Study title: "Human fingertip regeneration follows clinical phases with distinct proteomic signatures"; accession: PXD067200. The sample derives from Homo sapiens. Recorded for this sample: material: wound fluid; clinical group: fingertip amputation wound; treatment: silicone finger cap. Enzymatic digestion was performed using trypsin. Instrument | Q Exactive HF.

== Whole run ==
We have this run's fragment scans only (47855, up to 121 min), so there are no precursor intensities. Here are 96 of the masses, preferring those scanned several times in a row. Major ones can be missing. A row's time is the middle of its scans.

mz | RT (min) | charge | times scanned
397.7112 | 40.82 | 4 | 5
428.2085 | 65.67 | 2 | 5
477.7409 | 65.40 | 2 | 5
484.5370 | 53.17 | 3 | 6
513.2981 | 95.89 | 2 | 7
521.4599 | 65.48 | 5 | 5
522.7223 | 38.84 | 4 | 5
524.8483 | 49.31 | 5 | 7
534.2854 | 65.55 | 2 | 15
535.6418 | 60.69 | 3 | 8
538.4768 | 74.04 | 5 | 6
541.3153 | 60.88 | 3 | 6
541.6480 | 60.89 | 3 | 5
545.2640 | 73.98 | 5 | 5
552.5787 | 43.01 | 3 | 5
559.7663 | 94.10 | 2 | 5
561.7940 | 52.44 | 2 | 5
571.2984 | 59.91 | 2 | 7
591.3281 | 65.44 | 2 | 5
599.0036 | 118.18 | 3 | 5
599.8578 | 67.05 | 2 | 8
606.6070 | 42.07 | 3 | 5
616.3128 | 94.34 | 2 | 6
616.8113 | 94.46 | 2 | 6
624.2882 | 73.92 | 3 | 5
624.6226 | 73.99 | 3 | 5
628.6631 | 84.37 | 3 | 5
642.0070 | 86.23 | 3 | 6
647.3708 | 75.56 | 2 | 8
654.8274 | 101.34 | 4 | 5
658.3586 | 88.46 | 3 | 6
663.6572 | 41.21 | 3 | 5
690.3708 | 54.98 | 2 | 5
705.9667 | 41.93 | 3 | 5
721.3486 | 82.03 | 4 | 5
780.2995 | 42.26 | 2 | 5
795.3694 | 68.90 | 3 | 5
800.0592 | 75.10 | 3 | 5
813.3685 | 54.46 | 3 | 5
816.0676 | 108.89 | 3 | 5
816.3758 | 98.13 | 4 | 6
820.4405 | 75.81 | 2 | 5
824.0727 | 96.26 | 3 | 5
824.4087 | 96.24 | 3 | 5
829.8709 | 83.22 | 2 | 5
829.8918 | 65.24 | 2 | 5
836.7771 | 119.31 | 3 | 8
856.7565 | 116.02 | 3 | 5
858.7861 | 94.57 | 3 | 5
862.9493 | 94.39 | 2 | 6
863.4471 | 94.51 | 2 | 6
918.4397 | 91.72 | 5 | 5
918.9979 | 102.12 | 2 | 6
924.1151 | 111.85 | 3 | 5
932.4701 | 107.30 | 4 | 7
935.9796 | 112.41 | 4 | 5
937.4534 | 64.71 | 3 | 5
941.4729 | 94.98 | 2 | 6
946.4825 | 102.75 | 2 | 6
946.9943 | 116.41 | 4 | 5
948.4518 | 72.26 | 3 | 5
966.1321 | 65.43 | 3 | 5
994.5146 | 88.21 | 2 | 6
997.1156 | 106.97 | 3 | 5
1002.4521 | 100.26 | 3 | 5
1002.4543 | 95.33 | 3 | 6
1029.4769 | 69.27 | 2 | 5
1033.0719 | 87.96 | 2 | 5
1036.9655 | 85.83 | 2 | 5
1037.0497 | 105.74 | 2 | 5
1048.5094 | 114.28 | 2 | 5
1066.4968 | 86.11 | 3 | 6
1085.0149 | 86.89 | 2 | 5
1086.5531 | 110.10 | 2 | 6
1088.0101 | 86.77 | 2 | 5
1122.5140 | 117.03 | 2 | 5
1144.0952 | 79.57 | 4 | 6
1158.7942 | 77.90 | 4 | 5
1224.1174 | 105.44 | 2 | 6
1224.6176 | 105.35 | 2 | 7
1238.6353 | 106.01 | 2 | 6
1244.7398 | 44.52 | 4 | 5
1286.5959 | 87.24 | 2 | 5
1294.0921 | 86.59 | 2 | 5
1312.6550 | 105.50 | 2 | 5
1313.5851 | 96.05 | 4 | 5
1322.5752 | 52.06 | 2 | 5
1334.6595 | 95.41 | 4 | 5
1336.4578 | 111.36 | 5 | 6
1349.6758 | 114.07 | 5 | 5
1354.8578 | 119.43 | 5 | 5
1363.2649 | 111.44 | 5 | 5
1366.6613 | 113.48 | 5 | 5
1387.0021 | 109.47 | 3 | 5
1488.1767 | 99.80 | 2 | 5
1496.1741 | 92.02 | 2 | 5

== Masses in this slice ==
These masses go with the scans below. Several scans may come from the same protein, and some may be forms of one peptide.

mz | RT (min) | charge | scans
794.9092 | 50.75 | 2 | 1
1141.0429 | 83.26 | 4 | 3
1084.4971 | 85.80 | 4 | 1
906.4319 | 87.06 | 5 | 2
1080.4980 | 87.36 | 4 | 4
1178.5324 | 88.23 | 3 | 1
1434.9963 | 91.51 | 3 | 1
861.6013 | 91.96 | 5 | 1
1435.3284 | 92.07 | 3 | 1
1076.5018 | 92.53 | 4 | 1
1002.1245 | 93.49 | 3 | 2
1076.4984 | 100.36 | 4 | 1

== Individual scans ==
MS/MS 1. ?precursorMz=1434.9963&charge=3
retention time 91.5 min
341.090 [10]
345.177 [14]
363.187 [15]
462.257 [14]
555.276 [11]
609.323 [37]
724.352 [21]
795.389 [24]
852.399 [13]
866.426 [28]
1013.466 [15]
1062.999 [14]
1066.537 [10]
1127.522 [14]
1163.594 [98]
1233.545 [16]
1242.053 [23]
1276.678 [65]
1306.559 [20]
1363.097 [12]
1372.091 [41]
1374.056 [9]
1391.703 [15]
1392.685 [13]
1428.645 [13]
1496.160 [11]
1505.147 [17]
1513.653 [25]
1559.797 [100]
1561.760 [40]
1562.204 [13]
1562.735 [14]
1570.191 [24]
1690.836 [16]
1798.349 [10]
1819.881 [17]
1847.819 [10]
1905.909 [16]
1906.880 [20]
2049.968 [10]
Possible identities: {"EC[Carbamidomethyl]C[Carbamidomethyl]EKPLLEK[Acetyl]SHC[Carbamidomethyl]IAEVENDEMPADLPSLAADFVESK": "very weak, 20%", "EC[Carbamidomethyl]C[Carbamidomethyl]EK[Acetyl]PLLEKSHC[Carbamidomethyl]IAEVENDEMPADLPSLAADFVESK": "very weak, 5%"}
Source protein: Albumin (ALB, P02768), if the peptide is right
Ions assigned, taking the likeliest candidate: y3-H2O = 345.177 | y3 = 363.187 | y4 = 462.257 | int. PSLAAD = 555.276 | y5 = 609.323 | y6 = 724.352 | y7 = 795.389 | y8 = 866.426 | y10 = 1066.537 | y11 = 1163.594 | b20-H2O^2 = 1233.545 | y12 = 1276.678 | y13 = 1391.703 | b25-H2O^2 = 1505.147 | y15 = 1559.797 | y16 = 1690.836 | y17 = 1819.881 | b32^2 = 1847.819

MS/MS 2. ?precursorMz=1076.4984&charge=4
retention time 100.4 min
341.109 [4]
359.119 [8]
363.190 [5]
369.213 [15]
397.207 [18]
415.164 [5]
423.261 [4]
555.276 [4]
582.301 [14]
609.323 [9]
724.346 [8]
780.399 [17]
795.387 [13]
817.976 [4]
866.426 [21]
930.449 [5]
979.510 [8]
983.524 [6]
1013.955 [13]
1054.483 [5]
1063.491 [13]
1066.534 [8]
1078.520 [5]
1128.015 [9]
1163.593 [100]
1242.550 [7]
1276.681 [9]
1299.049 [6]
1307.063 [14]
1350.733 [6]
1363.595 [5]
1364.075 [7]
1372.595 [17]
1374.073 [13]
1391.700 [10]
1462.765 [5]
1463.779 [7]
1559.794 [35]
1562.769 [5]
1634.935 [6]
Possible identities: {"EC[Carbamidomethyl]C[Carbamidomethyl]EK[Acetyl]PLLEKSHC[Carbamidomethyl]IAEVENDEMPADLPSLAADFVESK": "very weak, 15%", "[Acetyl]-EC[Carbamidomethyl]C[Carbamidomethyl]EKPLLEKSHC[Carbamidomethyl]IAEVENDEMPADLPSLAADFVESK": "very weak, 10%", "EC[Carbamidomethyl]C[Carbamidomethyl]EKPLLEK[Acetyl]SHC[Carbamidomethyl]IAEVENDEMPADLPSLAADFVESK": "very weak, 10%"}
Source protein: Albumin (ALB, P02768), if the peptide is right
Ions assigned, taking the likeliest candidate: int. END-H2O = 341.109 | int. END = 359.119 | y3 = 363.190 | int. PSLA = 369.213 | int. EK[Acetyl]P = 397.207 | int. MPAD = 415.164 | int. PSLAAD = 555.276 | y11^2 = 582.301 | y5 = 609.323 | y6 = 724.346 | y15^2 = 780.399 | y7 = 795.387 | y8 = 866.426 | y9 = 979.510 | b16^2 = 1013.955 | b8-H2O = 1054.483 | b17^2 = 1063.491 | y10 = 1066.534 | b18^2 = 1128.015 | y11 = 1163.593 | b20^2 = 1242.550 | y12 = 1276.681 | b21^2 = 1307.063 | b22-H2O^2 = 1363.595 | b22-NH3^2 = 1364.075 | b22^2 = 1372.595 | y13 = 1391.700 | y14 = 1462.765 | y14 isotope = 1463.779 | y15 = 1559.794

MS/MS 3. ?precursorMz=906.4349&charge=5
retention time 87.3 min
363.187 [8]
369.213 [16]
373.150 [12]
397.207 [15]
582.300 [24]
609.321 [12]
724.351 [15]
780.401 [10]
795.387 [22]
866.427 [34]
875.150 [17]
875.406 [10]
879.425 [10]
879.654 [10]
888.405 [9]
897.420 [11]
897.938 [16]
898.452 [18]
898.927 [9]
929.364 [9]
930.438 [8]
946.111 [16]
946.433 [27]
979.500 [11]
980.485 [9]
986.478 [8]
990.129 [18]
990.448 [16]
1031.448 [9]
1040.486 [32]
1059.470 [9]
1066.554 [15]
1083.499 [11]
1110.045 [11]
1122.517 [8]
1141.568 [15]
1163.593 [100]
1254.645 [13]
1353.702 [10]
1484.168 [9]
Possible identities: {"[Delta:H(2)C(2)]-LKEC[Carbamidomethyl]C[Carbamidomethyl]EKPLLEKSHC[Carbamidomethyl]IAEVENDEMPADLPSLAADFVESK": "very weak, 30%"}
Source protein: Albumin (ALB, P02768), if the peptide is right
Ions assigned: y3 = 363.187 | int. PSLA = 369.213 | int. PADL = 397.207 | y11^2 = 582.300 | y5 = 609.321 | y6 = 724.351 | y15^2 = 780.401 | y7 = 795.387 | y8 = 866.427 | y9 = 979.500 | b24^3 = 990.448 | b28^3 = 1122.517 | y11 = 1163.593

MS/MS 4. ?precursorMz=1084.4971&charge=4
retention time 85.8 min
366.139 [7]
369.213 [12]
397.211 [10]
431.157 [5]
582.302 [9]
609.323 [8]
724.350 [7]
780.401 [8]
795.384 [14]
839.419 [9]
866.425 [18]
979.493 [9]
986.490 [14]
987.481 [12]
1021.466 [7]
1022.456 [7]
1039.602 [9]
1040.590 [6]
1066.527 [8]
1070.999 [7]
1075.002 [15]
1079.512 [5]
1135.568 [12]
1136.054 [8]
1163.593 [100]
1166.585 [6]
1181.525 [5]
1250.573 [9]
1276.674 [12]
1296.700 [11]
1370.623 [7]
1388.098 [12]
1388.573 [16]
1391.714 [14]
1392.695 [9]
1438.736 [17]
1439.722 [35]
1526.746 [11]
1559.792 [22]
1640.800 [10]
Possible identities: {"EC[Carbamidomethyl]C[Carbamidomethyl]EK[Carboxymethyl]PLLEKSHC[Carbamidomethyl]IAEVENDEM[Oxidation]PADLPSLAADFVESK": "very weak, 15%", "EC[Carbamidomethyl]C[Carbamidomethyl]EKPLLEK[Carboxymethyl]SHC[Carbamidomethyl]IAEVENDEM[Oxidation]PADLPSLAADFVESK": "very weak, 15%"}
Source protein: Albumin (ALB, P02768), if the peptide is right
Ions assigned, taking the likeliest candidate: int. PSLA = 369.213 | int. PADL = 397.211 | int. M[Oxidation]PAD = 431.157 | y11^2 = 582.302 | y5 = 609.323 | y6 = 724.350 | y15^2 = 780.401 | y7 = 795.384 | y8 = 866.425 | y10 = 1066.527 | y11 = 1163.593 | y12 = 1276.674 | b22^2 = 1388.573 | y13 = 1391.714 | y15 = 1559.792

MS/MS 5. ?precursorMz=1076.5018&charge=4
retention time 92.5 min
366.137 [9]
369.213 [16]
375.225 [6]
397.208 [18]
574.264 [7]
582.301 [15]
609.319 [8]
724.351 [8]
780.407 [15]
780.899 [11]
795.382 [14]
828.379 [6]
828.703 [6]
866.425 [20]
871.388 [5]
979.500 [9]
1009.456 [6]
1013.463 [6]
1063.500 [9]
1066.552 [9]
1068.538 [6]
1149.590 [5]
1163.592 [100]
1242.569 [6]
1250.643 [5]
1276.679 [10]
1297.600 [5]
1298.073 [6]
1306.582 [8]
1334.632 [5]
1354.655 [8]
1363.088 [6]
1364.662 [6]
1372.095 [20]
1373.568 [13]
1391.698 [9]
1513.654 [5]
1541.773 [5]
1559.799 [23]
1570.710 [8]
Possible identities: {"EC[Carbamidomethyl]C[Carbamidomethyl]EK[Trimethyl]PLLEKSHC[Carbamidomethyl]IAEVENDEMPADLPSLAADFVESK": "very weak, 15%", "EC[Carbamidomethyl]C[Carbamidomethyl]EKPLLEK[Trimethyl]SHC[Carbamidomethyl]IAEVENDEMPADLPSLAADFVESK": "very weak, 15%"}
Source protein: Albumin (ALB, P02768), if the peptide is right
Ions assigned, taking the likeliest candidate: int. PSLA = 369.213 | int. PADL = 397.208 | y11^2 = 582.301 | y5 = 609.319 | y6 = 724.351 | y15^2 = 780.407 | y7 = 795.382 | b20^3 = 828.703 | y8 = 866.425 | y9 = 979.500 | b17^2 = 1063.500 | y10 = 1066.552 | y11 = 1163.592 | b20^2 = 1242.569 | y12 = 1276.679 | b21-H2O^2 = 1298.073 | y13 = 1391.698 | y15-H2O = 1541.773 | y15 = 1559.799 | b26^2 = 1570.710

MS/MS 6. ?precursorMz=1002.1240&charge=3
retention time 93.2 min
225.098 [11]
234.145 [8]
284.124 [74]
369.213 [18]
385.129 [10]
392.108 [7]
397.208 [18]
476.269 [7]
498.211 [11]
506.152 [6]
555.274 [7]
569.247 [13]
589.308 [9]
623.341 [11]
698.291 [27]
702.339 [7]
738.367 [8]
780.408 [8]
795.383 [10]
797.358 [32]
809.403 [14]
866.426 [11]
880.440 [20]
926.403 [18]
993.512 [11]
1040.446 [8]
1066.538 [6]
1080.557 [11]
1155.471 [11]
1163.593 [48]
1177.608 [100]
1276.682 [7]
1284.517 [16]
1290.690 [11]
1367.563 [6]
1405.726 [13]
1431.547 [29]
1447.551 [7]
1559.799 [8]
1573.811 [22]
Possible identities: {"SHC[Carbamidomethyl]IAEVENDEM[Oxidation]PADLPSLAADFVE[Methyl]SK": "strong, 85%"}
Source protein: Albumin (ALB, P02768)
Ions assigned: b2 = 225.098 | y2 = 234.145 | int. PAD = 284.124 | int. PSLA = 369.213 | b3 = 385.129 | int. PADL = 397.208 | y4 = 476.269 | b4 = 498.211 | int. NDEM[Oxidation] = 506.152 | int. PSLAAD = 555.274 | b5 = 569.247 | y11^2 = 589.308 | y5 = 623.341 | b6 = 698.291 | y6 = 738.367 | b7 = 797.358 | y7 = 809.403 | y8 = 880.440 | b8 = 926.403 | b9 = 1040.446 | y10 = 1080.557 | b10 = 1155.471 | y11 = 1177.608 | b11 = 1284.517 | y12 = 1290.690 | y13 = 1405.726 | b12 = 1431.547 | y15 = 1573.811

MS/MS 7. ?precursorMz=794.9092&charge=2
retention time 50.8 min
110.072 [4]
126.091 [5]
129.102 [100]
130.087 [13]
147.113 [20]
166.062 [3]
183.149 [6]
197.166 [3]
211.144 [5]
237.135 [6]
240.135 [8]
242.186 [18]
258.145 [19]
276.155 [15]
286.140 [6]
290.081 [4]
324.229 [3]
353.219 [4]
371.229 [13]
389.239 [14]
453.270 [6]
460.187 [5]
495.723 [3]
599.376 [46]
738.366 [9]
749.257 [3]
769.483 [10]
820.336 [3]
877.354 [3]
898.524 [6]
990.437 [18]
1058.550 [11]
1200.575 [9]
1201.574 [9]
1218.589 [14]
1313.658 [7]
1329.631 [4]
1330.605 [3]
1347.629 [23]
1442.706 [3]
Possible identities: {"LKEC[Carbamidomethyl]C[Carbamidomethyl]EK[Acetyl]PLLEK": "strong, 90%"}
Source protein: Albumin (ALB, P02768)
Ions assigned: imm(K(ac)-NH3) = 126.091 | y1-H2O = 129.102 | y1-NH3 = 130.087 | y1 = 147.113 | int. PL-CO = 183.149 | int. PL = 211.144 | b2 = 242.186 | y2-H2O = 258.145 | y2 = 276.155 | int. EC[Carbamidomethyl] = 290.081 | int. PLL = 324.229 | b3-H2O = 353.219 | b3 = 371.229 | y3 = 389.239 | int. PLLE = 453.270 | int. C[Carbamidomethyl]EK[Acetyl] = 460.187 | b7^2 = 495.723 | y5 = 599.376 | y11^2 = 738.366 | y6 = 769.483 | b6 = 820.336 | y7 = 898.524 | b7 = 990.437 | y8 = 1058.550 | b9 = 1200.575 | b9 isotope = 1201.574 | y9 = 1218.589 | b10 = 1313.658 | y10-NH3 = 1330.605 | y10 = 1347.629 | b11 = 1442.706

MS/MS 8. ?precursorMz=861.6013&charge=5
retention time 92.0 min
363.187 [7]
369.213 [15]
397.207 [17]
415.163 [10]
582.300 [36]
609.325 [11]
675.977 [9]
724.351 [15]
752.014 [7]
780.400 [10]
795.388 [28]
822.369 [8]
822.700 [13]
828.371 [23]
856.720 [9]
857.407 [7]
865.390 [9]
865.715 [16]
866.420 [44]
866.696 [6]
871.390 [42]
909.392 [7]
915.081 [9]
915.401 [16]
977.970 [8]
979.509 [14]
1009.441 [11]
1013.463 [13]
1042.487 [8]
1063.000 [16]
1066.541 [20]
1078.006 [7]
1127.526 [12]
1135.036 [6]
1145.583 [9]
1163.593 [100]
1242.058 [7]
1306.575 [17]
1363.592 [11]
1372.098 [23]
Possible identities: {"[Carbamyl]-EC[Carbamidomethyl]C[Carbamidomethyl]EKPLLEKSHC[Carbamidomethyl]IAEVENDEMPADLPSLAADFVESK": "very weak, 20%", "EC[Carbamidomethyl]C[Carbamidomethyl]EK[Carbamyl]PLLEKSHC[Carbamidomethyl]IAEVENDEMPADLPSLAADFVESK": "very weak, 5%", "EC[Carbamidomethyl]C[Carbamidomethyl]EKPLLEK[Carbamyl]SHC[Carbamidomethyl]IAEVENDEMPADLPSLAADFVESK": "very weak, 5%"}
Source protein: Albumin (ALB, P02768), if the peptide is right
Ions assigned, taking the likeliest candidate: y3 = 363.187 | int. PSLA = 369.213 | int. PADL = 397.207 | int. MPAD = 415.163 | y11^2 = 582.300 | y5 = 609.325 | y6 = 724.351 | y15^2 = 780.400 | y7 = 795.388 | y8 = 866.420 | y9 = 979.509 | y10 = 1066.541 | y11-H2O = 1145.583 | y11 = 1163.593

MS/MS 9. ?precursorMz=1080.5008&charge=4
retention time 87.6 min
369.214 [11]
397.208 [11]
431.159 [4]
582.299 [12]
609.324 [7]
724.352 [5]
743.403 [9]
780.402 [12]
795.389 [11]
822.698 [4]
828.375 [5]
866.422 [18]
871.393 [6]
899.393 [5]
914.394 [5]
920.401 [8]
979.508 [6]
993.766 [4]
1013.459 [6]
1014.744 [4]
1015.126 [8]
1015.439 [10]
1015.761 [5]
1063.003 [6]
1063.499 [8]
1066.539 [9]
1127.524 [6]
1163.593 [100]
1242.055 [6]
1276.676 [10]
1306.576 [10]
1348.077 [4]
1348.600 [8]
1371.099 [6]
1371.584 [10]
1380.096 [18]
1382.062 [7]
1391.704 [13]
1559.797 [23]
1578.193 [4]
Possible identities: {"EC[Carbamidomethyl]C[Carbamidomethyl]EK[Trimethyl]PLLEKSHC[Carbamidomethyl]IAEVENDEM[Oxidation]PADLPSLAADFVESK": "very weak, 15%", "EC[Carbamidomethyl]C[Carbamidomethyl]EKPLLEK[Trimethyl]SHC[Carbamidomethyl]IAEVENDEM[Oxidation]PADLPSLAADFVESK": "very weak, 15%"}
Source protein: Albumin (ALB, P02768), if the peptide is right
Ions assigned, taking the likeliest candidate: int. PSLA = 369.214 | int. PADL = 397.208 | int. M[Oxidation]PAD = 431.159 | y11^2 = 582.299 | y5 = 609.324 | y6 = 724.352 | y15^2 = 780.402 | y7 = 795.389 | y8 = 866.422 | y9 = 979.508 | b17^2 = 1063.499 | y10 = 1066.539 | y11 = 1163.593 | y12 = 1276.676 | b22-H2O^2 = 1371.584 | y13 = 1391.704 | y15 = 1559.797

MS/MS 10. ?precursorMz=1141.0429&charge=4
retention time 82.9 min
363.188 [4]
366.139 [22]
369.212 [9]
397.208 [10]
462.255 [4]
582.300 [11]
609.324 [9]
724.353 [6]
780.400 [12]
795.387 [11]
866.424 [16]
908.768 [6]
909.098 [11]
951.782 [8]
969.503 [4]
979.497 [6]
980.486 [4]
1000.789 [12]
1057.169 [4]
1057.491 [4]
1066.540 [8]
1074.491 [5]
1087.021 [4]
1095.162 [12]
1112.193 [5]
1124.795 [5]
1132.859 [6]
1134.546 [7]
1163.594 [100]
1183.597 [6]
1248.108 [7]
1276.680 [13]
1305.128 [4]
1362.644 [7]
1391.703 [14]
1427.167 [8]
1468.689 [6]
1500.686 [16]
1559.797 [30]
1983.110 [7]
Possible identities: {"[Carbamyl]-LKEC[Carbamidomethyl]C[Carbamidomethyl]EKPLLEKSHC[Carbamidomethyl]IAEVENDEM[Oxidation]PADLPSLAADFVESK": "very weak, 25%"}
Source protein: Albumin (ALB, P02768), if the peptide is right
Ions assigned: y3 = 363.188 | int. PSLA = 369.212 | b3-NH3 = 397.208 | y4 = 462.255 | y11^2 = 582.300 | y5 = 609.324 | y6 = 724.353 | y15^2 = 780.400 | y7 = 795.387 | y8 = 866.424 | y10 = 1066.540 | y11 = 1163.594 | y12 = 1276.680 | y13 = 1391.703 | y15 = 1559.797

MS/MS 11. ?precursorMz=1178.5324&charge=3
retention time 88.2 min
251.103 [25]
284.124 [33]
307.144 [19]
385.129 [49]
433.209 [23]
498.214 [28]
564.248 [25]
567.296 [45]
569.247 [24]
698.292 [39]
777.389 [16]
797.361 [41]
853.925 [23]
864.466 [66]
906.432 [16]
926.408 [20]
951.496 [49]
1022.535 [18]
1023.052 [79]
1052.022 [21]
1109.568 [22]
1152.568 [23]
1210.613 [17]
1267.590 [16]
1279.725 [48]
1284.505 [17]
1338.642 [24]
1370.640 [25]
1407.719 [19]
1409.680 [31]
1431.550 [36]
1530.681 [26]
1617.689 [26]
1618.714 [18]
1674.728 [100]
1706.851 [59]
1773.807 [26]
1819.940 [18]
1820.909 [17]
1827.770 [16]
Possible identities: {"SHC[Carbamidomethyl]IAEVENDEMPADLPSLAADFVESK[Carbamidomethyl]DVC[Carbamidomethyl]K": "very weak, 25%", "SHC[Carbamidomethyl]IAEVENDEM[Carbamidomethyl]PADLPSLAADFVESKDVC[Carbamidomethyl]K": "very weak, 10%"}
Source protein: Albumin (ALB, P02768), if the peptide is right
Ions assigned, taking the likeliest candidate: y2 = 307.144 | b3 = 385.129 | b4 = 498.214 | b5 = 569.247 | b6 = 698.292 | b7 = 797.361 | b8 = 926.408 | b11 = 1284.505

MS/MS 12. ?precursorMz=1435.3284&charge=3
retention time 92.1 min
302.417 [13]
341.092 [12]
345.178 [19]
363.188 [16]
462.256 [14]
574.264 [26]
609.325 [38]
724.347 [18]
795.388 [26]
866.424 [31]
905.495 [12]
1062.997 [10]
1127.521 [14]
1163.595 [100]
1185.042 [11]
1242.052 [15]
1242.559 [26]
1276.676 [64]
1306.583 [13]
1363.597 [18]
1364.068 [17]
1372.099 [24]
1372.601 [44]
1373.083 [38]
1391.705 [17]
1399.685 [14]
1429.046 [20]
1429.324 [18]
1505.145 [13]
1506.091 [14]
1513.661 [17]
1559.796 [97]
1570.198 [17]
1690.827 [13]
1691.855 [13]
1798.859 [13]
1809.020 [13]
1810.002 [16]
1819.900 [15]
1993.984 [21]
Possible identities: {"EC[Carbamidomethyl]C[Carbamidomethyl]EKPLLEK[Carbamyl]SHC[Carbamidomethyl]IAEVENDEMPADLPSLAADFVESK": "very weak, 20%", "EC[Carbamidomethyl]C[Carbamidomethyl]EK[Carbamyl]PLLEKSHC[Carbamidomethyl]IAEVENDEMPADLPSLAADFVESK": "very weak, 5%"}
Source protein: Albumin (ALB, P02768), if the peptide is right
Ions assigned, taking the likeliest candidate: y3-H2O = 345.178 | y3 = 363.188 | y4 = 462.256 | y5 = 609.325 | y6 = 724.347 | y7 = 795.388 | y8 = 866.424 | y11 = 1163.595 | y12 = 1276.676 | b22-H2O^2 = 1364.068 | b22^2 = 1373.083 | y13 = 1391.705 | parent-H2O^3 = 1429.324 | y15 = 1559.796 | y16 = 1690.827

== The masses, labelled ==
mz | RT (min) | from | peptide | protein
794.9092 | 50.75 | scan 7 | LKEC[Carbamidomethyl]C[Carbamidomethyl]EK[Acetyl]PLLEK | ALB
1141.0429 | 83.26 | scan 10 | [Carbamyl]-LKEC[Carbamidomethyl]C[Carbamidomethyl]EKPLLEKSHC[Carbamidomethyl]IAEVENDEM[Oxidation]PADLPSLAADFVESK (only a guess) | ALB, if the peptide is right
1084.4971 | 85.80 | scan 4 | EC[Carbamidomethyl]C[Carbamidomethyl]EK[Carboxymethyl]PLLEKSHC[Carbamidomethyl]IAEVENDEM[Oxidation]PADLPSLAADFVESK (only a guess) | ALB, if the peptide is right
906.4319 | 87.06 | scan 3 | [Delta:H(2)C(2)]-LKEC[Carbamidomethyl]C[Carbamidomethyl]EKPLLEKSHC[Carbamidomethyl]IAEVENDEMPADLPSLAADFVESK (only a guess) | ALB, if the peptide is right
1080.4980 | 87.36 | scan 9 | EC[Carbamidomethyl]C[Carbamidomethyl]EK[Trimethyl]PLLEKSHC[Carbamidomethyl]IAEVENDEM[Oxidation]PADLPSLAADFVESK (only a guess) | ALB, if the peptide is right
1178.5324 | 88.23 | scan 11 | SHC[Carbamidomethyl]IAEVENDEMPADLPSLAADFVESK[Carbamidomethyl]DVC[Carbamidomethyl]K (only a guess) | ALB, if the peptide is right
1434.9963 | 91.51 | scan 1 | EC[Carbamidomethyl]C[Carbamidomethyl]EKPLLEK[Acetyl]SHC[Carbamidomethyl]IAEVENDEMPADLPSLAADFVESK (only a guess) | ALB, if the peptide is right
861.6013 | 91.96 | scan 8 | [Carbamyl]-EC[Carbamidomethyl]C[Carbamidomethyl]EKPLLEKSHC[Carbamidomethyl]IAEVENDEMPADLPSLAADFVESK (only a guess) | ALB, if the peptide is right
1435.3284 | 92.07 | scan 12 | EC[Carbamidomethyl]C[Carbamidomethyl]EKPLLEK[Carbamyl]SHC[Carbamidomethyl]IAEVENDEMPADLPSLAADFVESK (only a guess) | ALB, if the peptide is right
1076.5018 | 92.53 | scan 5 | EC[Carbamidomethyl]C[Carbamidomethyl]EK[Trimethyl]PLLEKSHC[Carbamidomethyl]IAEVENDEMPADLPSLAADFVESK (only a guess) | ALB, if the peptide is right
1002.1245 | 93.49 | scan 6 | SHC[Carbamidomethyl]IAEVENDEM[Oxidation]PADLPSLAADFVE[Methyl]SK | ALB
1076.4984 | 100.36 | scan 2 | EC[Carbamidomethyl]C[Carbamidomethyl]EK[Acetyl]PLLEKSHC[Carbamidomethyl]IAEVENDEMPADLPSLAADFVESK (only a guess) | ALB, if the peptide is right

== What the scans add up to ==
- Scans 6 and 7: 2 peptides of Albumin (ALB, P02768). These scans cover residues 299-337 of its 609 residues. Scans 1, 2, 3, 4, 5, 8, 9, 10, 11 and 12 may belong here too.